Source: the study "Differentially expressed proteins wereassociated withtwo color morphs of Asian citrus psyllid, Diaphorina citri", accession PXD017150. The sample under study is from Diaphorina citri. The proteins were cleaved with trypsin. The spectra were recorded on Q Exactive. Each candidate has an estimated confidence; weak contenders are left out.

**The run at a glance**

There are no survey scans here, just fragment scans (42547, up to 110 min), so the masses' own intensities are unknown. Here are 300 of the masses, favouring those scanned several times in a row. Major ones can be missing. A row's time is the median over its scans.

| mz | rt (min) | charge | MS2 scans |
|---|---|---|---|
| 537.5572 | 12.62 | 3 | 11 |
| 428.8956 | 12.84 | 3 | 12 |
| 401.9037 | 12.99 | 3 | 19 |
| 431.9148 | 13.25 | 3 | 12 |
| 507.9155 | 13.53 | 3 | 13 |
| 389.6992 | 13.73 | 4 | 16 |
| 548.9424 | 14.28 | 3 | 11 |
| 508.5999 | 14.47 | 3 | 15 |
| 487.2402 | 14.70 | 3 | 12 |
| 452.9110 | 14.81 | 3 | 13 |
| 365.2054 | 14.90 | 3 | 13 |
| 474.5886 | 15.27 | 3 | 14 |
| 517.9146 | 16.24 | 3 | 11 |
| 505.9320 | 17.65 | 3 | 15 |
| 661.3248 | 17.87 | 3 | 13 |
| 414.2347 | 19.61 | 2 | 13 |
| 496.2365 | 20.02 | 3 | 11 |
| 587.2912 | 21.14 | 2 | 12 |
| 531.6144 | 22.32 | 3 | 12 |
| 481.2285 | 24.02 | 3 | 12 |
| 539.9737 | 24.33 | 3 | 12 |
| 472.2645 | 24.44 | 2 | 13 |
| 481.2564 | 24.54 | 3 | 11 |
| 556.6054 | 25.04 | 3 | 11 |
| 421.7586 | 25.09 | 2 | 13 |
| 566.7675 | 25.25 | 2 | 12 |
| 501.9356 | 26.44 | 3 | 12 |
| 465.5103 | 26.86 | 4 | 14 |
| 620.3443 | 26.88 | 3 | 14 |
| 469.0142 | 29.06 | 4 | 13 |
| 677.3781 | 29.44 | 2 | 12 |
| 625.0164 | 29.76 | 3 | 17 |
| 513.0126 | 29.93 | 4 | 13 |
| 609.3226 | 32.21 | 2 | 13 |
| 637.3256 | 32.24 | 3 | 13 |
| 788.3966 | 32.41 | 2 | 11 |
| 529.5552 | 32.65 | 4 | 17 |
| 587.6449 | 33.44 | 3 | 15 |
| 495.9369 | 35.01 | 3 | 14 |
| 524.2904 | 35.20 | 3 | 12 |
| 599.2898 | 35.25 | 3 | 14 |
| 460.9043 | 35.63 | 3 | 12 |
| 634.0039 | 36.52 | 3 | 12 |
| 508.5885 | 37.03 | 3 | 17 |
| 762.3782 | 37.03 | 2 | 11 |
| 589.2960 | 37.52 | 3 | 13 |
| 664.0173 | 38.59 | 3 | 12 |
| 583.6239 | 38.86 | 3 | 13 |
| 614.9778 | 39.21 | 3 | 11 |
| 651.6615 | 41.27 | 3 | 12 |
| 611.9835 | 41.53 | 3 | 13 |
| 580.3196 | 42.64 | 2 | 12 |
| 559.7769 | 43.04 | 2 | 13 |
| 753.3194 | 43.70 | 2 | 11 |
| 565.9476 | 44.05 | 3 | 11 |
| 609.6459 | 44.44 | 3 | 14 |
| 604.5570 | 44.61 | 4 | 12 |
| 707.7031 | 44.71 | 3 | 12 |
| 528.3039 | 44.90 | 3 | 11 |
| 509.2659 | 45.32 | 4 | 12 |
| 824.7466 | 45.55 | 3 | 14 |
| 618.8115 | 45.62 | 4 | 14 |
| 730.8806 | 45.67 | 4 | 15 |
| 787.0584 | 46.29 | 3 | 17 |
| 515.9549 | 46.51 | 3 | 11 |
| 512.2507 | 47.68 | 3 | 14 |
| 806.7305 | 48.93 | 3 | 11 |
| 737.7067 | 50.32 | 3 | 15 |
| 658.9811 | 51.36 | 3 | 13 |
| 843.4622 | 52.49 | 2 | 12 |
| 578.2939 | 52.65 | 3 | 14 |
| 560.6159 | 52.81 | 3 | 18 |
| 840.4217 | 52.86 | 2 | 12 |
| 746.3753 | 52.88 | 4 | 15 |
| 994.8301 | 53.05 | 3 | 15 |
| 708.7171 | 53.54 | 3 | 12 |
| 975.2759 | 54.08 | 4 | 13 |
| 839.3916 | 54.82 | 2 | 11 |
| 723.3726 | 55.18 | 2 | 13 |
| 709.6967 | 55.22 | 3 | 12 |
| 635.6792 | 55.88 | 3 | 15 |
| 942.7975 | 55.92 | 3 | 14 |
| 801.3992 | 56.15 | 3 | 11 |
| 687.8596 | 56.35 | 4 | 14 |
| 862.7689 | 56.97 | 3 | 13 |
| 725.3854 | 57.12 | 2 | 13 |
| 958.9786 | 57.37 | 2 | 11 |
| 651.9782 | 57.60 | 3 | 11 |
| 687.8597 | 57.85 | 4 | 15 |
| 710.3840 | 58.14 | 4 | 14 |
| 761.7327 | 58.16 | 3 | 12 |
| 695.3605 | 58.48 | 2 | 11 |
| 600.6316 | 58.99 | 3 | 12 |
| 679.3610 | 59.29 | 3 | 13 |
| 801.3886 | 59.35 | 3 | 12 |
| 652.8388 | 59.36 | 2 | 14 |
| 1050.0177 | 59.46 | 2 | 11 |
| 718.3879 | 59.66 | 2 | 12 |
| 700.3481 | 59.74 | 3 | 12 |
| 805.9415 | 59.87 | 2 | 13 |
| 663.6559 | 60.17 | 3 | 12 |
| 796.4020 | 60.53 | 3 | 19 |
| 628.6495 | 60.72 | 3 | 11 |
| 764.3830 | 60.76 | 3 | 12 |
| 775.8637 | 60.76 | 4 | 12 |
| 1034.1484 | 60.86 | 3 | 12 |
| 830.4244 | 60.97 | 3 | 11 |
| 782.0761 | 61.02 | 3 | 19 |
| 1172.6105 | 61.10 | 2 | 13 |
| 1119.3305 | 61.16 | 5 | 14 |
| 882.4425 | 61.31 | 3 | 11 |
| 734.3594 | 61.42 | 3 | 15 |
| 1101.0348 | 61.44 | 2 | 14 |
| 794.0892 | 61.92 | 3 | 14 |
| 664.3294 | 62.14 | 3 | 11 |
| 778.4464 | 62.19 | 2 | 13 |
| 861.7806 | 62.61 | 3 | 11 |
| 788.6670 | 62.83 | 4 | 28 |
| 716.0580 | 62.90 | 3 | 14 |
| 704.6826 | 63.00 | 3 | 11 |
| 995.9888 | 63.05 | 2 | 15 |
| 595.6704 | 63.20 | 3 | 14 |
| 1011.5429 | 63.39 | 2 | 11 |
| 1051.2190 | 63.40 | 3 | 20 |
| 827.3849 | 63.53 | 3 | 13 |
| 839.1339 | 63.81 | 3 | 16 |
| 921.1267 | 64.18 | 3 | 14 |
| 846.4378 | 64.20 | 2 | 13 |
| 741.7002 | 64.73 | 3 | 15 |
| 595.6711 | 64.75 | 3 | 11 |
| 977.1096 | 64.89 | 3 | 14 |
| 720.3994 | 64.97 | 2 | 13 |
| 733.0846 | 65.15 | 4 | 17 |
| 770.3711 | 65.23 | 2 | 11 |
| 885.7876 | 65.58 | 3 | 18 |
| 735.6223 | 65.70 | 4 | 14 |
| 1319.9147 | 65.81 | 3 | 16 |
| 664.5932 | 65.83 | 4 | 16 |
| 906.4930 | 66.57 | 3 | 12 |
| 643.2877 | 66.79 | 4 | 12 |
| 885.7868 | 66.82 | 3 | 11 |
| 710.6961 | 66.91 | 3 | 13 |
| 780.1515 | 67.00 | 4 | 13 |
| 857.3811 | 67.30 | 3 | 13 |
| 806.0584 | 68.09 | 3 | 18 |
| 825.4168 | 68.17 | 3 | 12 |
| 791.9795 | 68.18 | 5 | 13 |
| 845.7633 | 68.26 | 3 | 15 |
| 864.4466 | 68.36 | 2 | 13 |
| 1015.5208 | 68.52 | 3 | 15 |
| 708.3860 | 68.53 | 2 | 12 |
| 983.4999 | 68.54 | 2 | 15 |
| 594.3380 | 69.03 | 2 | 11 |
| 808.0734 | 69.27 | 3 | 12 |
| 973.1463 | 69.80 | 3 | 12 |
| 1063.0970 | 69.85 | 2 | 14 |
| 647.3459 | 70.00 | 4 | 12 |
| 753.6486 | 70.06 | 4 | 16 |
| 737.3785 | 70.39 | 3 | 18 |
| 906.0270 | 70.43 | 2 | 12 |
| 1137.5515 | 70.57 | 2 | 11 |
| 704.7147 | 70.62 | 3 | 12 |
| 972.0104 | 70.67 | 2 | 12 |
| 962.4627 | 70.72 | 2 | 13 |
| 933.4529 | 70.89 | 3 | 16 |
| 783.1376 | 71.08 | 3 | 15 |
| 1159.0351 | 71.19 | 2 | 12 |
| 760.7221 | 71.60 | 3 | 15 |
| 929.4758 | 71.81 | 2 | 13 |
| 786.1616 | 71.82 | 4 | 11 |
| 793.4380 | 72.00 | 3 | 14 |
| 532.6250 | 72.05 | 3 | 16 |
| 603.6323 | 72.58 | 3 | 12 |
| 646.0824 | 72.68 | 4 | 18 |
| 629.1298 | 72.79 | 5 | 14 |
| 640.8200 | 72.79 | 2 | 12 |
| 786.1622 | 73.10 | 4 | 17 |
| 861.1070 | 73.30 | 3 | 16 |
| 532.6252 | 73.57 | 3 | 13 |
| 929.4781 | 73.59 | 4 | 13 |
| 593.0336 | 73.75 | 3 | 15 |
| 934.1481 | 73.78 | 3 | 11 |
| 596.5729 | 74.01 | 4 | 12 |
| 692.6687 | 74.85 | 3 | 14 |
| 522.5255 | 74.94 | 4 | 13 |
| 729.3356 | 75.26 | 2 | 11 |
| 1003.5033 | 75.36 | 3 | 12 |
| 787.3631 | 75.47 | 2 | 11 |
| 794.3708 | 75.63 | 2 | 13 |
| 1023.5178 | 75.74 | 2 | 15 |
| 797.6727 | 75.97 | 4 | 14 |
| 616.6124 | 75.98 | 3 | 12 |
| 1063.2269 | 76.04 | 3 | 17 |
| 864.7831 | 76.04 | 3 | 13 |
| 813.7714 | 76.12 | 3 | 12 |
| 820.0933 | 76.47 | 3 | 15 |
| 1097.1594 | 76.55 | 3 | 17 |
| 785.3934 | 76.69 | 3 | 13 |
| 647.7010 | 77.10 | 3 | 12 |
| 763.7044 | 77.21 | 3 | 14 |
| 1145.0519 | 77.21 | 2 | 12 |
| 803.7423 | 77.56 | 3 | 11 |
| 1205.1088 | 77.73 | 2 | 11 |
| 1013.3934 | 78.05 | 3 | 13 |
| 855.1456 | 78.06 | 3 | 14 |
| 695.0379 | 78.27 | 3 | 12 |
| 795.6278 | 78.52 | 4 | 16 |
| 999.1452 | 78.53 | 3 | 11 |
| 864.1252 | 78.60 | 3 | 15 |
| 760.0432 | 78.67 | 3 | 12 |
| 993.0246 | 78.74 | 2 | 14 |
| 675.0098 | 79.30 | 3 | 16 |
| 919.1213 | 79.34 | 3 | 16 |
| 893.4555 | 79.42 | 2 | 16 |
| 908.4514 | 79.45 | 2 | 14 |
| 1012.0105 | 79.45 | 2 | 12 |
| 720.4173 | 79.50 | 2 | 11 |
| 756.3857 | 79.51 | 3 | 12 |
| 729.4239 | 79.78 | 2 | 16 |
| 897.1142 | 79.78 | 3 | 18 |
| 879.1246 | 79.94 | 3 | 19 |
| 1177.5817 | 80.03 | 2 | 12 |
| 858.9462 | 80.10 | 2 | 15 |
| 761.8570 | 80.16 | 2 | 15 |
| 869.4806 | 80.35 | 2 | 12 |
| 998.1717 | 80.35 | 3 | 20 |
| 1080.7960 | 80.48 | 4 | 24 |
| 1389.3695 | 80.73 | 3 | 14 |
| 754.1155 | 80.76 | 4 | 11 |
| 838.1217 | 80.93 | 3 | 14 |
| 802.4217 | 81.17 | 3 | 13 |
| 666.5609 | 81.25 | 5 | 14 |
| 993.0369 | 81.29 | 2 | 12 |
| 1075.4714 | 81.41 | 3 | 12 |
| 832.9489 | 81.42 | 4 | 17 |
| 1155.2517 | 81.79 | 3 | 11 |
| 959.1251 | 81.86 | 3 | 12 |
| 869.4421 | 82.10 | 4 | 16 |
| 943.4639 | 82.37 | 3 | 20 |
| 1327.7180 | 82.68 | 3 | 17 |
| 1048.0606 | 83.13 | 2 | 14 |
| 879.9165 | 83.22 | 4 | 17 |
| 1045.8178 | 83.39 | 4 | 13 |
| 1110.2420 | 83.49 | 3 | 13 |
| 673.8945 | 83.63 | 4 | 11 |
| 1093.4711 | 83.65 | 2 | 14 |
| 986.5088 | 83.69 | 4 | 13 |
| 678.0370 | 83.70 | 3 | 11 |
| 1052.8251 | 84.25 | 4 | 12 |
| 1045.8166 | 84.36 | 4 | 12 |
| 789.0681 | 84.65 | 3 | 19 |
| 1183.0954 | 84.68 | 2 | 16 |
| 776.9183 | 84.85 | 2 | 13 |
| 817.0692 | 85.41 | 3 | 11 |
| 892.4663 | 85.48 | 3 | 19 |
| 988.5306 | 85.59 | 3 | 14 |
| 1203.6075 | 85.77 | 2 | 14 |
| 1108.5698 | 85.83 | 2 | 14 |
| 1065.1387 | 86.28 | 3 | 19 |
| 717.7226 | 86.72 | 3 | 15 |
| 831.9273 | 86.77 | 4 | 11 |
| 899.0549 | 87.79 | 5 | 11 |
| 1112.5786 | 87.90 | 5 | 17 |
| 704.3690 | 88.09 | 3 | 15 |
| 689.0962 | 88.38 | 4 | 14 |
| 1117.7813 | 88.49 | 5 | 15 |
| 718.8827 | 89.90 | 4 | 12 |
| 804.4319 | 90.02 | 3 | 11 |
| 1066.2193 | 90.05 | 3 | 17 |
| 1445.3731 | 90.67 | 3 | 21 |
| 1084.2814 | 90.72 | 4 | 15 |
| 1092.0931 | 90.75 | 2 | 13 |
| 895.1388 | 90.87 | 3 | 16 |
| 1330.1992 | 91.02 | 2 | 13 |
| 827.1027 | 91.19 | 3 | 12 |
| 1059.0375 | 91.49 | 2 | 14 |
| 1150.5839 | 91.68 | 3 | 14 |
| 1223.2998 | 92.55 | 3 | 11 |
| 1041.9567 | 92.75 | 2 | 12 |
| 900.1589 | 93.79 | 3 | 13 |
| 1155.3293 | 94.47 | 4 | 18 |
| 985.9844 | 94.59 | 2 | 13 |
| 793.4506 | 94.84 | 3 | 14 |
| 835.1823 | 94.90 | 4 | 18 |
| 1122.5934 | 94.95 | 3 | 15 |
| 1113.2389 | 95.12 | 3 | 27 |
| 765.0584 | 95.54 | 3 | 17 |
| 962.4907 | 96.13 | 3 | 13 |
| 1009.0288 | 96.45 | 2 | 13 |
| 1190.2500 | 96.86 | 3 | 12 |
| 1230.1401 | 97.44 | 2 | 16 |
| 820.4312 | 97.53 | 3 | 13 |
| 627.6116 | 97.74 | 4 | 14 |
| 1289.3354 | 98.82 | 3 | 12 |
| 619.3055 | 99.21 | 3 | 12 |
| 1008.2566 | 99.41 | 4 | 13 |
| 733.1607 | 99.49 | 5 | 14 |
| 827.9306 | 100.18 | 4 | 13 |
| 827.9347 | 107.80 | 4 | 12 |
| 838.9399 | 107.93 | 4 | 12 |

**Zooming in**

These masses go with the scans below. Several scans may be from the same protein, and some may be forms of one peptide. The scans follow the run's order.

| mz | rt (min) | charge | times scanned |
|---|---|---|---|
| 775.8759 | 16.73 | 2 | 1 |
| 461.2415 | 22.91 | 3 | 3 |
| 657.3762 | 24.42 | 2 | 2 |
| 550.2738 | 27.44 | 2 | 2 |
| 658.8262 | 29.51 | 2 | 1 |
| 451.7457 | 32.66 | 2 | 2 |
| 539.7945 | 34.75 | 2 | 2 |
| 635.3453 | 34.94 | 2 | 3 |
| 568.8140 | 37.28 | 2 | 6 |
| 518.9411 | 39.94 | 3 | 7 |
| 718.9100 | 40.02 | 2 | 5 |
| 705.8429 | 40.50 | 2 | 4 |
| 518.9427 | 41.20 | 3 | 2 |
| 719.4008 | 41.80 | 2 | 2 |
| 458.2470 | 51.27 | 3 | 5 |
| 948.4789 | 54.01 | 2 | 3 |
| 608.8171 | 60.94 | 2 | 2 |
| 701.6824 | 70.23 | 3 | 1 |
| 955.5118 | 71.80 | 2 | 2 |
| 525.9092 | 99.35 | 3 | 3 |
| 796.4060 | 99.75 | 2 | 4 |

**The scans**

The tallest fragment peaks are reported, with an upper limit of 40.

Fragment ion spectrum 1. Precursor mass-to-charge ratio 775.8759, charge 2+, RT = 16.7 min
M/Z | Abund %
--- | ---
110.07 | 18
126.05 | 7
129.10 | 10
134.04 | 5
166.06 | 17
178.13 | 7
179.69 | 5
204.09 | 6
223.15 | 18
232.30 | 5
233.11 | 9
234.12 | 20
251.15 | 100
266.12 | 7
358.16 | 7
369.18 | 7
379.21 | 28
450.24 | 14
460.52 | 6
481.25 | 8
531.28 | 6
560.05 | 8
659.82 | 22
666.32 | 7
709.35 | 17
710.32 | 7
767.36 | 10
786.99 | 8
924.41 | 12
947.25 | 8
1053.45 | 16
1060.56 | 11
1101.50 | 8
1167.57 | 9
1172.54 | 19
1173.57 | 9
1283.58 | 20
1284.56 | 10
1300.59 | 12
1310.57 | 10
Candidate: LHQAGGKGPDVEEVD (0.99)
Peaks accounted for: 110.07 -> immonium H | 134.04 -> y1 | 223.15 -> a2 | 233.11 -> y2 | 251.15 -> b2 | 266.12 -> int. HQ | 358.16 -> int. VEE | 369.18 -> int. GPDV | 379.21 -> b3 | 450.24 -> b4 | 481.25 -> b10^2 | 659.82 -> b13^2 | 709.35 -> b14^2 | 710.32 -> y14-H2O^2 | 767.36 -> precursor-NH3^2 | 1060.56 -> b11 | 1101.50 -> y11 | 1172.54 -> y12 | 1283.58 -> y13-NH3 | 1300.59 -> y13

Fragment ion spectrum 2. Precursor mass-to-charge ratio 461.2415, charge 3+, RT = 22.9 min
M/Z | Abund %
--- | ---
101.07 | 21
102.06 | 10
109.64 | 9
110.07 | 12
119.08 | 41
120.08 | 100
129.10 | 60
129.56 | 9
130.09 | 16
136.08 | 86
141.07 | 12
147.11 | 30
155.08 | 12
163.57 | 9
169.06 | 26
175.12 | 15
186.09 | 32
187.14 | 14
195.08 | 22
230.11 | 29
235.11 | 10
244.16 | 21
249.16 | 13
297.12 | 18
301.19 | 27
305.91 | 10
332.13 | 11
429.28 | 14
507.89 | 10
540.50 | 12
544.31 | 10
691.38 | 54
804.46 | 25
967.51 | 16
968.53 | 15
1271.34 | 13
Candidate: TQGQYIFDKGPK (0.99)
Peaks accounted for: 101.07 -> immonium Q | 120.08 -> immonium F | 129.10 -> y1-H2O | 130.09 -> y1-NH3 | 136.08 -> immonium Y | 147.11 -> y1 | 155.08 -> int. GP | 186.09 -> int. QG | 230.11 -> b2 | 244.16 -> y2 | 301.19 -> y3 | 429.28 -> y4 | 544.31 -> y5 | 691.38 -> y6 | 804.46 -> y7

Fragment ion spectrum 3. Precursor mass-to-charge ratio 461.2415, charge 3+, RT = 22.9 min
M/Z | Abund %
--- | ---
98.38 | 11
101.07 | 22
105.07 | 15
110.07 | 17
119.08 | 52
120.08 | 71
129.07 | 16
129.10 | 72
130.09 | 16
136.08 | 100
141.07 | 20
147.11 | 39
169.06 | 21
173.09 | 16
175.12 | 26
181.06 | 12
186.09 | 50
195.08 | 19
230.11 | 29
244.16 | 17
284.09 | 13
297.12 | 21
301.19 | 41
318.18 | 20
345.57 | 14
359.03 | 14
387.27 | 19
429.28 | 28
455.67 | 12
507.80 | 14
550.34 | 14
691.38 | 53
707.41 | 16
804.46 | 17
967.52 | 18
The same precursor as scan 2 and at about the same time. Shared peaks include that scan's b2, y1, y2, y3, y4, y6 and y7.
Candidate: TQGQYIFDKGPK (0.99)
Peaks accounted for: 101.07 -> immonium Q | 120.08 -> immonium F | 129.10 -> y1-H2O | 130.09 -> y1-NH3 | 136.08 -> immonium Y | 147.11 -> y1 | 186.09 -> int. QG | 230.11 -> b2 | 244.16 -> y2 | 301.19 -> y3 | 429.28 -> y4 | 691.38 -> y6 | 804.46 -> y7 | 967.52 -> y8

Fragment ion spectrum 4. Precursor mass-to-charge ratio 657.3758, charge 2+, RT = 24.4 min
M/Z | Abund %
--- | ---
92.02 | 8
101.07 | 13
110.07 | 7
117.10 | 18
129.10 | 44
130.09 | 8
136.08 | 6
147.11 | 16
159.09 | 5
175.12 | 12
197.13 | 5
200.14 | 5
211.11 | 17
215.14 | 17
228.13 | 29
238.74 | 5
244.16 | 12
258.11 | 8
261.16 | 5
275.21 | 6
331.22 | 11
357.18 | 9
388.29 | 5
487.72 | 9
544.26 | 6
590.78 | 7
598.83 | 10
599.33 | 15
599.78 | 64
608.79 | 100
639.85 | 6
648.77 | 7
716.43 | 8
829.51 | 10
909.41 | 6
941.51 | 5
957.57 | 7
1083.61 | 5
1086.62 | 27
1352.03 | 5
Candidate: VQEQLNDVLKK (0.99)
Peaks accounted for: 101.07 -> immonium Q | 129.10 -> y1-H2O | 130.09 -> y1-NH3 | 147.11 -> y1 | 200.14 -> a2 | 211.11 -> b2-NH3 | 228.13 -> b2 | 275.21 -> y2 | 357.18 -> b3 | 388.29 -> y3 | 598.83 -> y10-H2O^2 | 599.33 -> y10-NH3^2 | 716.43 -> y6 | 829.51 -> y7 | 957.57 -> y8 | 1086.62 -> y9

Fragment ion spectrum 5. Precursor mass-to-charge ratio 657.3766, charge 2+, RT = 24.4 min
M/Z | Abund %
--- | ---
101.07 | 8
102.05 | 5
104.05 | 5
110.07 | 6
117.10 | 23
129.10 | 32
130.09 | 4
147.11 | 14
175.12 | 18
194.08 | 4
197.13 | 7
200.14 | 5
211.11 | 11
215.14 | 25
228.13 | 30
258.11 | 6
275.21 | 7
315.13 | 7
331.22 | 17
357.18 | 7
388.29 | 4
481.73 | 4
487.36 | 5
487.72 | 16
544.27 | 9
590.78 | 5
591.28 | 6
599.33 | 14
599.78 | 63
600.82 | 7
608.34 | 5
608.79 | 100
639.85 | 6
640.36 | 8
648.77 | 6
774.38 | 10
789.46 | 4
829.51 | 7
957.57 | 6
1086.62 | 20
Same precursor as scan 4 and at about the same time. Shared peaks include that scan's b2, b3, y1, y2, y3, y7, y8 and y9.
Candidate: VQEQLNDVLKK (0.99)
Peaks accounted for: 101.07 -> immonium Q | 102.05 -> immonium E | 129.10 -> y1-H2O | 130.09 -> y1-NH3 | 147.11 -> y1 | 200.14 -> a2 | 211.11 -> b2-NH3 | 228.13 -> b2 | 275.21 -> y2 | 357.18 -> b3 | 388.29 -> y3 | 487.36 -> y4 | 599.33 -> y10-NH3^2 | 829.51 -> y7 | 957.57 -> y8 | 1086.62 -> y9

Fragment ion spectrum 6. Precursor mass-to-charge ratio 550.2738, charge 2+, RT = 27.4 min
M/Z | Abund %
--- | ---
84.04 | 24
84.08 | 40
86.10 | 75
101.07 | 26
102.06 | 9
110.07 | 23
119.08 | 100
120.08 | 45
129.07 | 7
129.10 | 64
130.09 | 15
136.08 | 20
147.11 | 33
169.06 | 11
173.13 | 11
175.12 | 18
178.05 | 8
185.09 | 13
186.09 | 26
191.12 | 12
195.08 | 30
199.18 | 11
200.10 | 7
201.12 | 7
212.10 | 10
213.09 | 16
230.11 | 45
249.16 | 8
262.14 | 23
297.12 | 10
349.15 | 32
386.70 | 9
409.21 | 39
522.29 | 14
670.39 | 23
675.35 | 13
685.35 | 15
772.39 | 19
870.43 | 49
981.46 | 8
Relative to scan 2, this peptide measures about 282.17 Da lighter. Shared peaks include that scan's b2 and y1. Moved by the same mass: scan 2's y5 to 262.14 (y2 here), y6 to 409.21 (y3 here), y7 to 522.29 (y4 here).
Candidate: TQGQYIFDK (0.99)
Peaks accounted for: 84.04 -> immonium Q-NH3 | 84.08 -> immonium K-NH3 | 86.10 -> immonium L/I | 101.07 -> immonium Q | 120.08 -> immonium F | 129.10 -> y1-H2O | 130.09 -> y1-NH3 | 136.08 -> immonium Y | 147.11 -> y1 | 186.09 -> int. QG | 212.10 -> b2-H2O | 213.09 -> b2-NH3 | 230.11 -> b2 | 262.14 -> y2 | 349.15 -> int. GQY | 409.21 -> y3 | 522.29 -> y4 | 685.35 -> y5 | 870.43 -> y7 | 981.46 -> y8-NH3

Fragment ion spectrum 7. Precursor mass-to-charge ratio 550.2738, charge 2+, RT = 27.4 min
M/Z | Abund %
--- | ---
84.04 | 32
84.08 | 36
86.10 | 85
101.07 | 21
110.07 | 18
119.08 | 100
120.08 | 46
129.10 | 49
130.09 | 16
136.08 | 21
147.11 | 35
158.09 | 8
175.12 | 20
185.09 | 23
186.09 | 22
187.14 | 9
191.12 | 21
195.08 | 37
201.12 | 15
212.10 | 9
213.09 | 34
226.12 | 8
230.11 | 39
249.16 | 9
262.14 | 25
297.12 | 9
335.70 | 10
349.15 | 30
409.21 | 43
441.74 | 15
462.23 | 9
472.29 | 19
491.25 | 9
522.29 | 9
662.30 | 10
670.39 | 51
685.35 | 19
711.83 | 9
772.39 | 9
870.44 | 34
The same precursor as scan 6 and at about the same time. Shared peaks include that scan's b2, y1, y2, y3, y4, y5 and y7.
Candidate: TQGQYIFDK (0.99)
Peaks accounted for: 84.04 -> immonium Q-NH3 | 84.08 -> immonium K-NH3 | 86.10 -> immonium L/I | 101.07 -> immonium Q | 120.08 -> immonium F | 129.10 -> y1-H2O | 130.09 -> y1-NH3 | 136.08 -> immonium Y | 147.11 -> y1 | 158.09 -> int. QG-CO | 186.09 -> int. QG | 212.10 -> b2-H2O | 213.09 -> b2-NH3 | 230.11 -> b2 | 262.14 -> y2 | 349.15 -> int. GQY | 409.21 -> y3 | 462.23 -> int. GQYI | 522.29 -> y4 | 685.35 -> y5 | 870.44 -> y7

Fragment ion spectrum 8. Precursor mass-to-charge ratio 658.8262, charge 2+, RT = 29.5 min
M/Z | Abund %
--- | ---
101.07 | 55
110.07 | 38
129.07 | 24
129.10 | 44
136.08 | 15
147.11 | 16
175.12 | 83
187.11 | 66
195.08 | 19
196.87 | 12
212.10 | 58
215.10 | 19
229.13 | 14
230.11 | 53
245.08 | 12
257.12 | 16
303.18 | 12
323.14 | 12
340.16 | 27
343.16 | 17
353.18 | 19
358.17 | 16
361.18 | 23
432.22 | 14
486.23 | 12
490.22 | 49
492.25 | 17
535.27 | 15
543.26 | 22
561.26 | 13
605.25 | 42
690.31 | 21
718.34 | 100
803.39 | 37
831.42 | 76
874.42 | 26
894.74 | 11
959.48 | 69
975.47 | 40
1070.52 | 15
Candidate: GATQQIIDEADR (0.99)
Peaks accounted for: 101.07 -> a2 | 129.07 -> b2 | 175.12 -> y1 | 212.10 -> b3-H2O | 229.13 -> int. QQ-CO | 230.11 -> b3 | 245.08 -> int. DE | 257.12 -> int. QQ | 340.16 -> b4-H2O | 358.17 -> b4 | 361.18 -> y3 | 486.23 -> b5 | 490.22 -> y4 | 535.27 -> y9-H2O^2 | 605.25 -> y5 | 718.34 -> y6 | 831.42 -> y7 | 959.48 -> y8
Probably co-isolated: DVQTALEEEQR (2+), giving 215.10 -> b2 | 303.18 -> y2 | 343.16 -> b3 | 432.22 -> y3 | 561.26 -> y4 | 690.31 -> y5 | 803.39 -> y6 | 874.42 -> y7 | 975.47 -> y8

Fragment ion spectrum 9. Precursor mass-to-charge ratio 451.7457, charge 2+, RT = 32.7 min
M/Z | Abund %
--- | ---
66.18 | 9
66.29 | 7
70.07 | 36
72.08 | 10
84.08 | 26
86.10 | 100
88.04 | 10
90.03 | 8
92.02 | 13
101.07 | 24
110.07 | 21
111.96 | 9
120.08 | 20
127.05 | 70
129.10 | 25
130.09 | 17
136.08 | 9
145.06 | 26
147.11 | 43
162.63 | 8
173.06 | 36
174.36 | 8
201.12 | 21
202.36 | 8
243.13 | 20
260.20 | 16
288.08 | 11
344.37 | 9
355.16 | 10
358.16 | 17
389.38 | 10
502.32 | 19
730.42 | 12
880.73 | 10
Candidate: DGIIDELK (0.35)
Peaks accounted for: 84.08 -> immonium K-NH3 | 86.10 -> immonium L/I | 88.04 -> a1 | 129.10 -> y1-H2O | 130.09 -> y1-NH3 | 145.06 -> a2 | 147.11 -> y1 | 173.06 -> b2 | 260.20 -> y2 | 358.16 -> int. IDE | 730.42 -> y6

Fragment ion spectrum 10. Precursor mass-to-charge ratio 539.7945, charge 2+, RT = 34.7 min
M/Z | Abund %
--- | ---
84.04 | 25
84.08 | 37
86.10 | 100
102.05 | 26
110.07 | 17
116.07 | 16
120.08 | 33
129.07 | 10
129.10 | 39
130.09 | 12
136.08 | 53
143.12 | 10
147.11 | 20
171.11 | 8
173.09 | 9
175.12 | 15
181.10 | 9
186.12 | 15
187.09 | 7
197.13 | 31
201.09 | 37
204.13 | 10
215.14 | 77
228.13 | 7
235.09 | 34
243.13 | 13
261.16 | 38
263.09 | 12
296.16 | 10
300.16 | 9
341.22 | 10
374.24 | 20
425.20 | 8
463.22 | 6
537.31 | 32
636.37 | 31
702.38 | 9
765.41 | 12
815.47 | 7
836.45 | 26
Candidate: EIAEVYLGGK (0.99)
Peaks accounted for: 84.04 -> immonium E-H2O | 84.08 -> immonium K-NH3 | 86.10 -> immonium L/I | 102.05 -> a1 | 129.10 -> y1-H2O | 130.09 -> y1-NH3 | 136.08 -> immonium Y | 143.12 -> int. LG-CO | 147.11 -> y1 | 171.11 -> int. LG | 173.09 -> int. AE-CO | 186.12 -> y2-H2O | 201.09 -> int. AE | 204.13 -> y2 | 215.14 -> a2 | 228.13 -> int. LGG | 243.13 -> b2 | 261.16 -> y3 | 296.16 -> b3-H2O | 300.16 -> int. AEV | 374.24 -> y4 | 425.20 -> b4-H2O | 463.22 -> int. AEVY | 537.31 -> y5 | 636.37 -> y6 | 765.41 -> y7 | 836.45 -> y8

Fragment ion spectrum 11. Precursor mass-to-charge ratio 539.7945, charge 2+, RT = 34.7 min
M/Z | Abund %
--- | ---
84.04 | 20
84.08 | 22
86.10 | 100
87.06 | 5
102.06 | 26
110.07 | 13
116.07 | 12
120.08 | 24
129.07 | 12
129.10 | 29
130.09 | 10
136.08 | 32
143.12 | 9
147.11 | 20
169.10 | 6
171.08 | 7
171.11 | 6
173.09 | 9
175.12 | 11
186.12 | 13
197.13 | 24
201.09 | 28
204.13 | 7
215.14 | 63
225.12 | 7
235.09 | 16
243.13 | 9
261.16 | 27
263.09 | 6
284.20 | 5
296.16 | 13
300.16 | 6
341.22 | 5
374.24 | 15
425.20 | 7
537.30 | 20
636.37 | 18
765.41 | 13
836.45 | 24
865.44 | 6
The same precursor as scan 10 and at about the same time. Shared peaks include scan 10's y1, y2, y3, y4, y5, y6, y7 and y8.
Candidate: EIAEVYLGGK (0.99)
Peaks accounted for: 84.04 -> immonium E-H2O | 84.08 -> immonium K-NH3 | 86.10 -> immonium L/I | 102.06 -> a1 | 129.10 -> y1-H2O | 130.09 -> y1-NH3 | 136.08 -> immonium Y | 143.12 -> int. LG-CO | 147.11 -> y1 | 171.11 -> int. LG | 173.09 -> int. AE-CO | 186.12 -> y2-H2O | 201.09 -> int. AE | 204.13 -> y2 | 215.14 -> a2 | 225.12 -> b2-H2O | 243.13 -> b2 | 261.16 -> y3 | 296.16 -> b3-H2O | 300.16 -> int. AEV | 374.24 -> y4 | 425.20 -> b4-H2O | 537.30 -> y5 | 636.37 -> y6 | 765.41 -> y7 | 836.45 -> y8

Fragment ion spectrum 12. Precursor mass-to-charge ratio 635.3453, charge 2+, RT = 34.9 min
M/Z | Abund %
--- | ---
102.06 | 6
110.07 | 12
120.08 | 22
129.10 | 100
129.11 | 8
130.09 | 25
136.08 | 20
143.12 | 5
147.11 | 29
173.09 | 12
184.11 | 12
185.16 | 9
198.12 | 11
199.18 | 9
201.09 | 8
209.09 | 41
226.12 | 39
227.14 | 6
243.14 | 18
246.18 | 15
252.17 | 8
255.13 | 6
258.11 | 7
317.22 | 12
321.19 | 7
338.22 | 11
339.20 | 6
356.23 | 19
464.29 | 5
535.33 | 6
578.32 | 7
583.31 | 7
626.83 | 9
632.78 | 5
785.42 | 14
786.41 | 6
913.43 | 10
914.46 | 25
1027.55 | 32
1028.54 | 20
Candidate: NKLESYAFAVK (0.99)
Peaks accounted for: 102.06 -> immonium E | 120.08 -> immonium F | 129.10 -> y1-H2O | 130.09 -> y1-NH3 | 136.08 -> immonium Y | 147.11 -> y1 | 226.12 -> b2-NH3 | 243.14 -> b2 | 246.18 -> y2 | 317.22 -> y3 | 338.22 -> b3-H2O | 339.20 -> b3-NH3 | 356.23 -> b3 | 464.29 -> y4 | 535.33 -> y5 | 578.32 -> y10^2 | 626.83 -> precursor-NH3^2 | 785.42 -> y7 | 914.46 -> y8 | 1027.55 -> y9

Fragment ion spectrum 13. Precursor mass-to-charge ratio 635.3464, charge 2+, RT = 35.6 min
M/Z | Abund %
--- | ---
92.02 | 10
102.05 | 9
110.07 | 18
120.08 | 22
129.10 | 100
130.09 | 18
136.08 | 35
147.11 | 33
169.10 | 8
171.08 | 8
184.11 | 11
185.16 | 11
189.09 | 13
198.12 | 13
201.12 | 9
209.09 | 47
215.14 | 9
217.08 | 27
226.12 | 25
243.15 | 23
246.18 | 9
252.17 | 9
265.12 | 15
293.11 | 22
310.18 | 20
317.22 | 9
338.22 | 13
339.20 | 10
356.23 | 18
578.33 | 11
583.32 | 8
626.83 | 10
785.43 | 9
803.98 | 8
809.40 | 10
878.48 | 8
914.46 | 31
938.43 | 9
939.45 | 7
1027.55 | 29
The same precursor as scan 12. The peaks in common include that scan's b3, y1, y2, y3, y7, y8, y9 and y10^2.
Candidate: NKLESYAFAVK (0.99)
Peaks accounted for: 102.05 -> immonium E | 120.08 -> immonium F | 129.10 -> y1-H2O | 130.09 -> y1-NH3 | 136.08 -> immonium Y | 147.11 -> y1 | 189.09 -> int. ES-CO | 217.08 -> int. ES | 226.12 -> b2-NH3 | 243.15 -> b2 | 246.18 -> y2 | 317.22 -> y3 | 338.22 -> b3-H2O | 339.20 -> b3-NH3 | 356.23 -> b3 | 578.33 -> y10^2 | 626.83 -> precursor-NH3^2 | 785.43 -> y7 | 914.46 -> y8 | 1027.55 -> y9

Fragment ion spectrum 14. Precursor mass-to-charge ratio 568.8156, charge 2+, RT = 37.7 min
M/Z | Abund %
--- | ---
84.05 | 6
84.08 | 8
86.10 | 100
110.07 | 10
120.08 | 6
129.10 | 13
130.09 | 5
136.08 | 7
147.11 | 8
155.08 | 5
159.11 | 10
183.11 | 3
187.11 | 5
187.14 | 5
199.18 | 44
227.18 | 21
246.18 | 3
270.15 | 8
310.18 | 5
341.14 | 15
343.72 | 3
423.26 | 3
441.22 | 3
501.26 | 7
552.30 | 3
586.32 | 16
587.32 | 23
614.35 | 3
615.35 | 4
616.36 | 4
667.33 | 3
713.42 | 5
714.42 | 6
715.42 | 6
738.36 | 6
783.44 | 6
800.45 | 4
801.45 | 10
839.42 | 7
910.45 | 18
Candidate: LLATADELYK (0.99)
Peaks accounted for: 84.05 -> immonium E-H2O | 84.08 -> immonium K-NH3 | 86.10 -> immonium L/I | 129.10 -> y1-H2O | 130.09 -> y1-NH3 | 136.08 -> immonium Y | 147.11 -> y1 | 199.18 -> a2 | 227.18 -> b2 | 310.18 -> y2 | 423.26 -> y3 | 552.30 -> y4 | 667.33 -> y5 | 738.36 -> y6 | 839.42 -> y7 | 910.45 -> y8

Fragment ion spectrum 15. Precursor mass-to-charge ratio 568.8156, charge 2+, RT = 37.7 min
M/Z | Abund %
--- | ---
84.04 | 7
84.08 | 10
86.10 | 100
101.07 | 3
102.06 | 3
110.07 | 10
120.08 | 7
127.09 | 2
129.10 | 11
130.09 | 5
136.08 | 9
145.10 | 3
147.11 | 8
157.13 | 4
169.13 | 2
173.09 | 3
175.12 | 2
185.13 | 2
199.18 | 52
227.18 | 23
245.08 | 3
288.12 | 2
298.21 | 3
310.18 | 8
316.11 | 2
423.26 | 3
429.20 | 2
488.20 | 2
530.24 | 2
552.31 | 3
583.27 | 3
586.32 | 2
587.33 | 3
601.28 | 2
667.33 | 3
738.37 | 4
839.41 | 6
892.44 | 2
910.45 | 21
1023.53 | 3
The same precursor as scan 14 and at about the same time. The peaks in common include that scan's y1, y2, y3, y4, y5, y6, y7 and y8.
Candidate: LLATADELYK (0.99)
Peaks accounted for: 84.04 -> immonium E-H2O | 84.08 -> immonium K-NH3 | 86.10 -> immonium L/I | 102.06 -> immonium E | 129.10 -> y1-H2O | 130.09 -> y1-NH3 | 136.08 -> immonium Y | 145.10 -> int. AT-CO | 147.11 -> y1 | 157.13 -> int. LA-CO | 173.09 -> int. AT | 185.13 -> int. LA | 199.18 -> a2 | 227.18 -> b2 | 245.08 -> int. DE | 288.12 -> int. TAD | 298.21 -> b3 | 310.18 -> y2 | 316.11 -> int. ADE | 423.26 -> y3 | 429.20 -> int. ADEL | 552.31 -> y4 | 667.33 -> y5 | 738.37 -> y6 | 839.41 -> y7 | 892.44 -> y8-H2O | 910.45 -> y8 | 1023.53 -> y9

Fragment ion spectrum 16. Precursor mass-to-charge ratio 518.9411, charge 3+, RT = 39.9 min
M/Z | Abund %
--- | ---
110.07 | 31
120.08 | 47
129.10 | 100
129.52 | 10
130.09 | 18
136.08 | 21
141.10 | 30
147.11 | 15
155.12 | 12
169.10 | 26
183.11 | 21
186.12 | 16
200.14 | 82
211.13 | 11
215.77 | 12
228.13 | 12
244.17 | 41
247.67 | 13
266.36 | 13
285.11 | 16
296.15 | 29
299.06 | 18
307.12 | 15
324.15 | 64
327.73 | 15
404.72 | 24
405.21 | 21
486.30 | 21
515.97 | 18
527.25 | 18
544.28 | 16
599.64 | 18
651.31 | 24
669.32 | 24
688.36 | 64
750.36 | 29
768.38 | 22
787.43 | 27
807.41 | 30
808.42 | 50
Candidate: HWPFTVVSDGGKPK (0.99)
Peaks accounted for: 110.07 -> immonium H | 120.08 -> immonium F | 129.10 -> y1-H2O | 130.09 -> y1-NH3 | 147.11 -> y1 | 186.12 -> int. GK | 244.17 -> y2 | 296.15 -> a2 | 324.15 -> b2 | 486.30 -> y5 | 651.31 -> b5-H2O | 669.32 -> b5 | 688.36 -> y7 | 768.38 -> b6 | 787.43 -> y8

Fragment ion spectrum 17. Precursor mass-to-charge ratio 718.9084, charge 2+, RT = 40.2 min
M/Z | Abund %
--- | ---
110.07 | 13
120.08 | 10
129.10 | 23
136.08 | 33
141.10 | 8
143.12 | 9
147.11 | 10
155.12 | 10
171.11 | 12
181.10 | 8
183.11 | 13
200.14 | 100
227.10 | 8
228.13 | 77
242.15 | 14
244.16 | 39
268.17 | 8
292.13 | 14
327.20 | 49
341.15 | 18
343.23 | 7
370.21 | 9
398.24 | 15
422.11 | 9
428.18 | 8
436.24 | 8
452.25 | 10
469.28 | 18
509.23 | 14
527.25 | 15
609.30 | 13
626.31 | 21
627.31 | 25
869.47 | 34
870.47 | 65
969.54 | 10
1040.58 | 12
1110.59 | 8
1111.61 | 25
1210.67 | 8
Candidate: NLVAAVPENSVVPK (0.99)
Peaks accounted for: 129.10 -> y1-H2O | 143.12 -> int. VA-CO | 147.11 -> y1 | 171.11 -> int. VA | 200.14 -> a2 | 227.10 -> int. PE | 228.13 -> b2 | 242.15 -> int. VAA | 244.16 -> y2 | 268.17 -> int. AVP | 327.20 -> b3 | 341.15 -> int. PEN | 343.23 -> y3 | 398.24 -> b4 | 428.18 -> int. PENS | 452.25 -> b5-NH3 | 469.28 -> b5 | 527.25 -> int. PENSV | 626.31 -> int. PENSVV | 869.47 -> y8

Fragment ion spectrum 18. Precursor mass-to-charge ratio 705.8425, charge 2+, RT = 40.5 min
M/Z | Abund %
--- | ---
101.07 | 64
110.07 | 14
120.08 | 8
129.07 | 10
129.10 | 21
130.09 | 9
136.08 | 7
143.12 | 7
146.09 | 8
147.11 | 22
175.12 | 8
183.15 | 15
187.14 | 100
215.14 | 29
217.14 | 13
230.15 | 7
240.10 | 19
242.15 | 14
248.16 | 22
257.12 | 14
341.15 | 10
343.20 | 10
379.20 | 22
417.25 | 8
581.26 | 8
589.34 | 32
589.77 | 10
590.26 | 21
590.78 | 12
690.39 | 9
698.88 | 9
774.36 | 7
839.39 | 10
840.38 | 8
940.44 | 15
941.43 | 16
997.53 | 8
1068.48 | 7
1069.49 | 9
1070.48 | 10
Candidate: TLQQTC[Methylthio]TPIMTK (0.99)
Peaks accounted for: 101.07 -> immonium Q | 129.10 -> y1-H2O | 130.09 -> y1-NH3 | 147.11 -> y1 | 187.14 -> a2 | 215.14 -> b2 | 230.15 -> y2-H2O | 242.15 -> int. LQ | 248.16 -> y2 | 257.12 -> int. QQ | 343.20 -> b3 | 379.20 -> y3 | 589.34 -> y5 | 589.77 -> y10-H2O^2 | 590.26 -> y10-NH3^2 | 690.39 -> y6 | 839.39 -> y7 | 940.44 -> y8 | 1068.48 -> y9

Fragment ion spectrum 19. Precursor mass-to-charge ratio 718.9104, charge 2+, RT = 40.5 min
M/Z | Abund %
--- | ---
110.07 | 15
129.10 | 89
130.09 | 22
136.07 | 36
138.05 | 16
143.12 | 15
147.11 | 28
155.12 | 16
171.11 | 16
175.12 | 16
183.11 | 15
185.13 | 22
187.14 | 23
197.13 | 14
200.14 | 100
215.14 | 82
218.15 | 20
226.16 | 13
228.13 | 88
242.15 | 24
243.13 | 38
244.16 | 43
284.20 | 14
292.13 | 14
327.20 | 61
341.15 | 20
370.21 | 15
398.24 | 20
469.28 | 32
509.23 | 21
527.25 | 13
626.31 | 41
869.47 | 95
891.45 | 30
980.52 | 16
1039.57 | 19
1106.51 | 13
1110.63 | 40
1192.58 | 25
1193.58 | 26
The same precursor as scan 17 and at about the same time. The peaks in common include scan 17's b2, b3, b4, b5, y1, y2 and y8.
Candidate: NLVAAVPENSVVPK (0.99)
Peaks accounted for: 129.10 -> y1-H2O | 130.09 -> y1-NH3 | 143.12 -> int. VA-CO | 147.11 -> y1 | 171.11 -> int. VA | 197.13 -> int. VP | 200.14 -> a2 | 226.16 -> y2-H2O | 228.13 -> b2 | 242.15 -> int. VAA | 244.16 -> y2 | 284.20 -> int. LVA | 327.20 -> b3 | 341.15 -> int. PEN | 398.24 -> b4 | 469.28 -> b5 | 527.25 -> int. PENSV | 626.31 -> int. PENSVV | 869.47 -> y8 | 891.45 -> b9-NH3 | 1039.57 -> y10 | 1110.63 -> y11

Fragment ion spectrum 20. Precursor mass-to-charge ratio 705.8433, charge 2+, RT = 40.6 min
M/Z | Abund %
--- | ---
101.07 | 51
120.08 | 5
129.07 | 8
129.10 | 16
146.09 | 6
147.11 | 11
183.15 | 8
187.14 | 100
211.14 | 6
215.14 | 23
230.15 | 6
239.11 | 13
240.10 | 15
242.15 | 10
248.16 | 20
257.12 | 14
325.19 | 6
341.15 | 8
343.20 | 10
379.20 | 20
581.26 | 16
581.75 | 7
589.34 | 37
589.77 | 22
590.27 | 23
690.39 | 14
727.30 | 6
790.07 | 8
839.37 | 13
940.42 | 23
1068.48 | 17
Same precursor as scan 18 and at about the same time. Recurring here: scan 18's y1, y2, y3, y5, y6, y7, y8 and y9.
Candidate: TLQQTC[Methylthio]TPIMTK (0.99)
Peaks accounted for: 101.07 -> immonium Q | 129.10 -> y1-H2O | 147.11 -> y1 | 183.15 -> int. PI-CO | 187.14 -> a2 | 211.14 -> int. PI | 215.14 -> b2 | 230.15 -> y2-H2O | 242.15 -> int. LQ | 248.16 -> y2 | 257.12 -> int. QQ | 325.19 -> b3-H2O | 343.20 -> b3 | 379.20 -> y3 | 589.34 -> y5 | 589.77 -> y10-H2O^2 | 590.27 -> y10-H2O^2 isotope | 690.39 -> y6 | 839.37 -> y7 | 940.42 -> y8 | 1068.48 -> y9

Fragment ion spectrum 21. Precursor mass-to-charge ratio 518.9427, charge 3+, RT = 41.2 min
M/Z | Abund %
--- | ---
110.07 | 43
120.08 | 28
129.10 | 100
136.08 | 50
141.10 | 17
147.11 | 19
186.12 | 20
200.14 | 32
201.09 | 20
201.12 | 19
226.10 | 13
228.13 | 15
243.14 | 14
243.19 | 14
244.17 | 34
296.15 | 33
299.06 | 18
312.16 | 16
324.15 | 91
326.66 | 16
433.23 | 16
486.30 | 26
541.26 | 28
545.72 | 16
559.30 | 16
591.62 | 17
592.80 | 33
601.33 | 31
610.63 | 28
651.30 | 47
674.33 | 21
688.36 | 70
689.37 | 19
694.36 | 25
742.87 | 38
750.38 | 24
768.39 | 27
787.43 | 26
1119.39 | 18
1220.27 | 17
Same precursor as scan 16. Recurring here: scan 16's b2, b6, y1, y2, y5, y7 and y8.
Candidate: HWPFTVVSDGGKPK (0.99)
Peaks accounted for: 110.07 -> immonium H | 120.08 -> immonium F | 129.10 -> y1-H2O | 147.11 -> y1 | 186.12 -> int. GK | 201.12 -> int. TV | 243.14 -> int. GGK | 244.17 -> y2 | 296.15 -> a2 | 324.15 -> b2 | 486.30 -> y5 | 559.30 -> y11-NH3^2 | 601.33 -> y6 | 651.30 -> b5-H2O | 688.36 -> y7 | 750.38 -> b6-H2O | 768.39 -> b6 | 787.43 -> y8

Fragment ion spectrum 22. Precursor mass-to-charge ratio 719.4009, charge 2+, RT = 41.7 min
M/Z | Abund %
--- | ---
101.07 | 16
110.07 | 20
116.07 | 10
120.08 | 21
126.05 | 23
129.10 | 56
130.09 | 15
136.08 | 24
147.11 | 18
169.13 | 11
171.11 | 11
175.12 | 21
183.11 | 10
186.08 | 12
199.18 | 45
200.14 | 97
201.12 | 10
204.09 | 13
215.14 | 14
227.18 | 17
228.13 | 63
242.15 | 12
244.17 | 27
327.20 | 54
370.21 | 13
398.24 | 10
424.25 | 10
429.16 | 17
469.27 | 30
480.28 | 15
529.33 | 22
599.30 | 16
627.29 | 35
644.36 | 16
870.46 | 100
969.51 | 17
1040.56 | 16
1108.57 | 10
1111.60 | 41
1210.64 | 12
Compared with scan 19, this peptide measures about 0.98 Da heavier. Recurring here: that scan's b2, b3, b4, b5, y1 and y2. Shifted by that mass: scan 19's y8 to 870.46, y10 to 1040.56, y11 to 1111.60.
Candidate: NLVAAVPEN[Deamidated]SVVPK (0.99)
Peaks accounted for: 129.10 -> y1-H2O | 130.09 -> y1-NH3 | 147.11 -> y1 | 171.11 -> int. VA | 200.14 -> a2 | 228.13 -> b2 | 242.15 -> int. VAA | 244.17 -> y2 | 327.20 -> b3 | 398.24 -> b4 | 429.16 -> int. PEN[Deamidated]S | 469.27 -> b5 | 529.33 -> y5 | 644.36 -> y6 | 870.46 -> y8 | 969.51 -> y9 | 1040.56 -> y10 | 1111.60 -> y11

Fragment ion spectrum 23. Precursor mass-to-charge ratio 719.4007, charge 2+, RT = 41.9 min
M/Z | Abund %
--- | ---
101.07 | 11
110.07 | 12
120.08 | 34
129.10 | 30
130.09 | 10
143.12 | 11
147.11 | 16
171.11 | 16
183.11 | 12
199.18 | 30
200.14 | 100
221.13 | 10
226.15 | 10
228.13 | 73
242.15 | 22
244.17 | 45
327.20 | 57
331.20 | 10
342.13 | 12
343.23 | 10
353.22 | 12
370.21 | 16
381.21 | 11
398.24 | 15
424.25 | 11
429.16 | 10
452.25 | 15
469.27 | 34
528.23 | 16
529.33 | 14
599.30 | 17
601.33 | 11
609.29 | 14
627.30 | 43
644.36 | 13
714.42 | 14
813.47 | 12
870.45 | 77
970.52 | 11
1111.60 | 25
Same precursor as scan 22 and at about the same time. Shared peaks include scan 22's b4, b5, y1, y2, y5, y6, y8 and y11.
Candidate: NLVAAVPEN[Deamidated]SVVPK (0.99)
Peaks accounted for: 129.10 -> y1-H2O | 130.09 -> y1-NH3 | 143.12 -> int. VA-CO | 147.11 -> y1 | 171.11 -> int. VA | 200.14 -> a2 | 226.15 -> y2-H2O | 228.13 -> b2 | 242.15 -> int. VAA | 244.17 -> y2 | 327.20 -> b3 | 342.13 -> int. PEN[Deamidated] | 343.23 -> y3 | 381.21 -> b4-NH3 | 398.24 -> b4 | 429.16 -> int. PEN[Deamidated]S | 452.25 -> b5-NH3 | 469.27 -> b5 | 528.23 -> int. PEN[Deamidated]SV | 529.33 -> y5 | 627.30 -> int. PEN[Deamidated]SVV | 644.36 -> y6 | 870.45 -> y8 | 1111.60 -> y11

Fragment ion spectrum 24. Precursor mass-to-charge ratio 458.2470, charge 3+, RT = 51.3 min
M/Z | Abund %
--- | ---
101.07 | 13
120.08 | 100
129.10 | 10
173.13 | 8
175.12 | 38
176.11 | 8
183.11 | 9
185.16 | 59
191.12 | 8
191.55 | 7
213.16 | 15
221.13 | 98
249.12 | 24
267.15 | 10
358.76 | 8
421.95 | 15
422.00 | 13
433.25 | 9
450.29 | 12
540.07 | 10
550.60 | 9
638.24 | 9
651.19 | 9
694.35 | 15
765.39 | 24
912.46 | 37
Candidate: LVTFFADEFKR (0.99)
Peaks accounted for: 120.08 -> immonium F | 175.12 -> y1 | 185.16 -> a2 | 213.16 -> b2 | 221.13 -> int. TF-CO | 249.12 -> int. TF | 433.25 -> y3-NH3 | 450.29 -> y3 | 694.35 -> y5 | 765.39 -> y6 | 912.46 -> y7

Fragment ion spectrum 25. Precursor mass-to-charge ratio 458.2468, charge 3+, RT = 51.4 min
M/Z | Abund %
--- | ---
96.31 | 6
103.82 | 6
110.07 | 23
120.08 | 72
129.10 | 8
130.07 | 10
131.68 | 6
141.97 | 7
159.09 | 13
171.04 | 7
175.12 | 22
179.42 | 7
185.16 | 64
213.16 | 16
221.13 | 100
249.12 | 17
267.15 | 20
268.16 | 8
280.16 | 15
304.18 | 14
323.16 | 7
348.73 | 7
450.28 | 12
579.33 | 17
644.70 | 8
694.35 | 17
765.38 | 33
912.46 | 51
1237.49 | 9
The same precursor as scan 24 and at about the same time. Recurring here: scan 24's b2, y1, y3, y5, y6 and y7.
Candidate: LVTFFADEFKR (0.99)
Peaks accounted for: 120.08 -> immonium F | 175.12 -> y1 | 185.16 -> a2 | 213.16 -> b2 | 221.13 -> int. TF-CO | 249.12 -> int. TF | 450.28 -> y3 | 579.33 -> y4 | 694.35 -> y5 | 765.38 -> y6 | 912.46 -> y7

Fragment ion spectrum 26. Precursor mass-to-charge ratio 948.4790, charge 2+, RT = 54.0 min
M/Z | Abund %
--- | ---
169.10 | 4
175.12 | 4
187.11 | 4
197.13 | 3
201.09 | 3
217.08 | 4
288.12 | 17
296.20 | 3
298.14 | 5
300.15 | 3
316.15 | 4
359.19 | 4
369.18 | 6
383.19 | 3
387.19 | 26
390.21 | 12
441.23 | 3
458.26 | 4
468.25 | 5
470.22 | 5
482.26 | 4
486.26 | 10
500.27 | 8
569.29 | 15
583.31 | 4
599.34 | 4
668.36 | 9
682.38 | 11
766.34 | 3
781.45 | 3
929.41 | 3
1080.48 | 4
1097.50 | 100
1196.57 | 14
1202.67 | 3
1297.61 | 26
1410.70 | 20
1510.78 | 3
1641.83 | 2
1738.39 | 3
Candidate: VSEAVITVPAYFNDSQR (0.99)
Peaks accounted for: 169.10 -> b2-H2O | 175.12 -> y1 | 187.11 -> b2 | 197.13 -> int. VP | 201.09 -> int. EA | 217.08 -> int. SE | 288.12 -> int. SEA | 298.14 -> b3-H2O | 300.15 -> int. EAV | 316.15 -> b3 | 359.19 -> a4 | 369.18 -> b4-H2O | 387.19 -> b4 | 390.21 -> y3 | 458.26 -> a5 | 468.25 -> b5-H2O | 486.26 -> b5 | 599.34 -> b6 | 682.38 -> b7-H2O | 766.34 -> y6 | 781.45 -> b8-H2O | 929.41 -> y7 | 1080.48 -> y9-NH3 | 1097.50 -> y9 | 1196.57 -> y10 | 1297.61 -> y11 | 1410.70 -> y12

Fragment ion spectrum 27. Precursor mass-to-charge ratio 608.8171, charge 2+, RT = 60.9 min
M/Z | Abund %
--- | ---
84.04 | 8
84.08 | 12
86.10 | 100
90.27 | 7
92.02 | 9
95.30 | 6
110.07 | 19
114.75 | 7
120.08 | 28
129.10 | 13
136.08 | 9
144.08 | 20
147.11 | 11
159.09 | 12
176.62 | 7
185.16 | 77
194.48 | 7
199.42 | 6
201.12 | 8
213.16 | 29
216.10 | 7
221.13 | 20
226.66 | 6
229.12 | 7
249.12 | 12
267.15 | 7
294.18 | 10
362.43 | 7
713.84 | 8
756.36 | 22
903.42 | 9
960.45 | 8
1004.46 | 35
Relative to scan 25, this peptide measures about 156.10 Da lighter. Shared peaks include that scan's b2. Shifted by that mass: that scan's y3 to 294.18 (y2 here), y7 to 756.36 (y6 here).
Candidate: LVTFFADEFK (0.99)
Peaks accounted for: 84.04 -> immonium E-H2O | 84.08 -> immonium K-NH3 | 86.10 -> immonium L/I | 120.08 -> immonium F | 129.10 -> y1-H2O | 147.11 -> y1 | 185.16 -> a2 | 201.12 -> int. VT | 213.16 -> b2 | 221.13 -> int. TF-CO | 249.12 -> int. TF | 294.18 -> y2 | 756.36 -> y6 | 903.42 -> y7

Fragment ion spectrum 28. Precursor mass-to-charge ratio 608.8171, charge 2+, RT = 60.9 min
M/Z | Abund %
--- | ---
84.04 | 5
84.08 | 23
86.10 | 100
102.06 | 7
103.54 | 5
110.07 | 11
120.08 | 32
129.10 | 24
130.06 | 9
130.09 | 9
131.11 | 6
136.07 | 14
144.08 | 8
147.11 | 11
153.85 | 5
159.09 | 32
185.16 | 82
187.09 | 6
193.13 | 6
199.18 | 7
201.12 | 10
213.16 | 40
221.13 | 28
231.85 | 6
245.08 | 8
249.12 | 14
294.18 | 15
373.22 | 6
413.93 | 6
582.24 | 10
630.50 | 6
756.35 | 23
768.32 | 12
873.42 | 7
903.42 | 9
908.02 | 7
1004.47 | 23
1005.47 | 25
Same precursor as scan 27 and at about the same time. Shared peaks include scan 27's b2, y1, y2, y6 and y7.
Candidate: LVTFFADEFK (0.99)
Peaks accounted for: 84.04 -> immonium E-H2O | 84.08 -> immonium K-NH3 | 86.10 -> immonium L/I | 102.06 -> immonium E | 120.08 -> immonium F | 129.10 -> y1-H2O | 130.09 -> y1-NH3 | 147.11 -> y1 | 185.16 -> a2 | 201.12 -> int. VT | 213.16 -> b2 | 221.13 -> int. TF-CO | 245.08 -> int. DE | 249.12 -> int. TF | 294.18 -> y2 | 756.35 -> y6 | 903.42 -> y7 | 1004.47 -> y8 | 1005.47 -> y8 isotope

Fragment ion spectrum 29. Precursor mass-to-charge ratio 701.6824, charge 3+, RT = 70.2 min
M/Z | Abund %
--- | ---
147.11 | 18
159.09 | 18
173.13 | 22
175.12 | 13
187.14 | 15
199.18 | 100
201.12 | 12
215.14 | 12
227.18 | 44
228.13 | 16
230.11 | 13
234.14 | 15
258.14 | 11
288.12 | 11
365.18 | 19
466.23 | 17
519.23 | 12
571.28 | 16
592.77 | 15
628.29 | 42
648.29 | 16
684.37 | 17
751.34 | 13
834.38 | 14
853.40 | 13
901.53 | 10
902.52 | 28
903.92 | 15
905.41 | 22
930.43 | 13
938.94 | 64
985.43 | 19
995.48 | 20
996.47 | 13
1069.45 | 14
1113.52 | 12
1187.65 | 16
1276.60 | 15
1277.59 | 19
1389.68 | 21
Compared with scan 14, this peptide measures about 966.41 Da heavier. The peaks in common include that scan's b2 and y1. Shifted by that mass: scan 14's y2 to 1276.60 (y10 here), y3 to 1389.68 (y11 here).
Candidate: LLATADELYKNFEETMSK (0.99)
Peaks accounted for: 147.11 -> y1 | 199.18 -> a2 | 227.18 -> b2 | 234.14 -> y2 | 288.12 -> int. TAD | 365.18 -> y3 | 466.23 -> y4 | 930.43 -> y16-NH3^2 | 938.94 -> y16^2 | 985.43 -> y8 | 995.48 -> y17^2 | 1113.52 -> y9 | 1276.60 -> y10 | 1277.59 -> y10 isotope | 1389.68 -> y11

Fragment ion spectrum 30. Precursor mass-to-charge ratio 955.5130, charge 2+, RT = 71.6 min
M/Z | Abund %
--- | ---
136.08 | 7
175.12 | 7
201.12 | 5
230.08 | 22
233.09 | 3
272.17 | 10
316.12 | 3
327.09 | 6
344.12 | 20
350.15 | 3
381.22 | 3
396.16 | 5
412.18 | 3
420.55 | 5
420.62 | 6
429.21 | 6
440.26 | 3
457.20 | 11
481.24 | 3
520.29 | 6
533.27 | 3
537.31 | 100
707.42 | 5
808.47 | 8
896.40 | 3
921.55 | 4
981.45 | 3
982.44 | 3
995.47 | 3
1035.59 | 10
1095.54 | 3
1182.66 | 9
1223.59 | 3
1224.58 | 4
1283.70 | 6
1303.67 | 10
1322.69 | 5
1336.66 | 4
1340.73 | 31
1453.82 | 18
Candidate: DNNLLGTFNLTGIPPAPR (0.99)
Peaks accounted for: 175.12 -> y1 | 230.08 -> b2 | 272.17 -> y2 | 316.12 -> a3 | 327.09 -> b3-NH3 | 344.12 -> b3 | 429.21 -> a4 | 440.26 -> y4 | 457.20 -> b4 | 520.29 -> y5-NH3 | 537.31 -> y5 | 707.42 -> y7 | 808.47 -> y8 | 921.55 -> y9 | 1035.59 -> y10 | 1182.66 -> y11 | 1340.73 -> y13 | 1453.82 -> y14

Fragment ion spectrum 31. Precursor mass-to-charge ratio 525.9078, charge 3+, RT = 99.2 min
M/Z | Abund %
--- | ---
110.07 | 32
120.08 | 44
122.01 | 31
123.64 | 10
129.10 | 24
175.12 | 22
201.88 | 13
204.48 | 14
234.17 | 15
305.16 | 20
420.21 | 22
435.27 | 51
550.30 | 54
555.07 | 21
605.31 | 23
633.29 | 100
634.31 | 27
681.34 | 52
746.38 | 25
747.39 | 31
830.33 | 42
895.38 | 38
Candidate: ARFEELC[Methylthio]MDLFR (0.99)
Peaks accounted for: 120.08 -> immonium F | 175.12 -> y1 | 305.16 -> y2-NH3 | 435.27 -> y3 | 550.30 -> y4 | 605.31 -> a5 | 633.29 -> b5 | 681.34 -> y5 | 746.38 -> b6 | 830.33 -> y6 | 895.38 -> b7

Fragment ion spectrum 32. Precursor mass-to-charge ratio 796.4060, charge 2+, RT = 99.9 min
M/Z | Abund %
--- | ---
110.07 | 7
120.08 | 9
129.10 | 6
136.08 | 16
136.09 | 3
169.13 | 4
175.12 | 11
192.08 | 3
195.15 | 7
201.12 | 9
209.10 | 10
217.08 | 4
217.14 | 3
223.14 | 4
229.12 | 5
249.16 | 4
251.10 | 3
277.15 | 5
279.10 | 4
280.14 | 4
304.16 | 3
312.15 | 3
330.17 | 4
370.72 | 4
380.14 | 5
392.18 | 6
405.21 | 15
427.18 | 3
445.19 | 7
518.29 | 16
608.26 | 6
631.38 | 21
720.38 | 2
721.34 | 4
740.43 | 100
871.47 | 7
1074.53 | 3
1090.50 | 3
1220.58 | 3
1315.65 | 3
Candidate: no peptide assigned

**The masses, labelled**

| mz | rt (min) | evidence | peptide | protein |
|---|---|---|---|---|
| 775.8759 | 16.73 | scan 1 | LHQAGGKGPDVEEVD | Heat shock 70 kDa protein cognate 2-like isoform X2 (A0A3Q0INX3) |
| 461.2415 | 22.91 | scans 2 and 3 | TQGQYIFDKGPK | Membrane alanyl aminopeptidase-like (A0A3Q0J5K1) |
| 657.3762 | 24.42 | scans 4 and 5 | VQEQLNDVLKK | Uncharacterized protein LOC103515738 isoform X1 (A0A1S3DC18) |
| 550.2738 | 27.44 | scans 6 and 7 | TQGQYIFDK | Membrane alanyl aminopeptidase-like (A0A3Q0J5K1) |
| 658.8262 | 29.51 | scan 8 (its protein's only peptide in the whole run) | GATQQIIDEADR | T-complex protein 1 subunit beta-like (A0A3Q0JHU2) (rests on one peptide) |
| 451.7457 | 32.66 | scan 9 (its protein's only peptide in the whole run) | DGIIDELK (only a guess) | Probable serine/threonine-protein kinase DDB_G0268642 (A0A3Q0IX59), if the peptide is right (rests on one peptide) |
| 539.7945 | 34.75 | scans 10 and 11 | EIAEVYLGGK | Heat shock 70 kDa protein cognate 2-like isoform X2 (A0A3Q0INX3) |
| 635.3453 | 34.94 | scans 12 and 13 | NKLESYAFAVK | Heat shock 70 kDa protein cognate 2-like isoform X2 (A0A3Q0INX3) |
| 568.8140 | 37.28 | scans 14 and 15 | LLATADELYK | Uncharacterized protein LOC103515738 isoform X1 (A0A1S3DC18) |
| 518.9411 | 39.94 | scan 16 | HWPFTVVSDGGKPK | Heat shock 70 kDa protein cognate 2-like isoform X2 (A0A3Q0INX3) |
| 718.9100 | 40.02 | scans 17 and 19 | NLVAAVPENSVVPK | Uncharacterized protein LOC103515738 isoform X1 (A0A1S3DC18) |
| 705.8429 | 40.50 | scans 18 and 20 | TLQQTC[Methylthio]TPIMTK | Heat shock 70 kDa protein cognate 2-like isoform X2 (A0A3Q0INX3) |
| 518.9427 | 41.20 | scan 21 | HWPFTVVSDGGKPK | Heat shock 70 kDa protein cognate 2-like isoform X2 (A0A3Q0INX3) |
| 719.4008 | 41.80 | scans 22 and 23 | NLVAAVPEN[Deamidated]SVVPK | Uncharacterized protein LOC103515738 isoform X1 (A0A1S3DC18) |
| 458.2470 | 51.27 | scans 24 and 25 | LVTFFADEFKR | Heat shock 70 kDa protein cognate 2-like isoform X2 (A0A3Q0INX3) |
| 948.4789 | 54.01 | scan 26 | VSEAVITVPAYFNDSQR | Heat shock 70 kDa protein cognate 2-like isoform X2 (A0A3Q0INX3) |
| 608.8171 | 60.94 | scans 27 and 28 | LVTFFADEFK | Heat shock 70 kDa protein cognate 2-like isoform X2 (A0A3Q0INX3) |
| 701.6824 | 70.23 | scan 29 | LLATADELYKNFEETMSK | Uncharacterized protein LOC103515738 isoform X1 (A0A1S3DC18) |
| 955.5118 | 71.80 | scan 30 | DNNLLGTFNLTGIPPAPR | Heat shock 70 kDa protein cognate 2-like isoform X2 (A0A3Q0INX3) |
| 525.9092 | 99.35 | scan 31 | ARFEELC[Methylthio]MDLFR | Heat shock 70 kDa protein cognate 2-like isoform X2 (A0A3Q0INX3) |
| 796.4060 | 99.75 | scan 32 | unlabelled | - |

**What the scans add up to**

- Scans 1, 10, 11, 12, 13, 16, 18, 20, 21, 24, 25, 26, 27, 28, 30 and 31: 10 peptides of Heat shock 70 kDa protein cognate 2-like isoform X2 (LOC103524945, A0A3Q0INX3). These scans cover residues 29-42, 69-95, 178-188, 241-252, 393-410, 481-491 and 537-563 of its 563 residues.
- Scans 2, 3, 6 and 7: 2 peptides of Membrane alanyl aminopeptidase-like (LOC103515108, A0A3Q0J5K1). These scans cover residues 58-69 of its 181 residues.
- Scans 4, 5, 14, 15, 17, 19, 22, 23 and 29: 4 peptides of Uncharacterized protein LOC103515738 isoform X1 (LOC103515738, A0A1S3DC18). These scans cover residues 41-58, 67-77 and 88-101 of its 103 residues.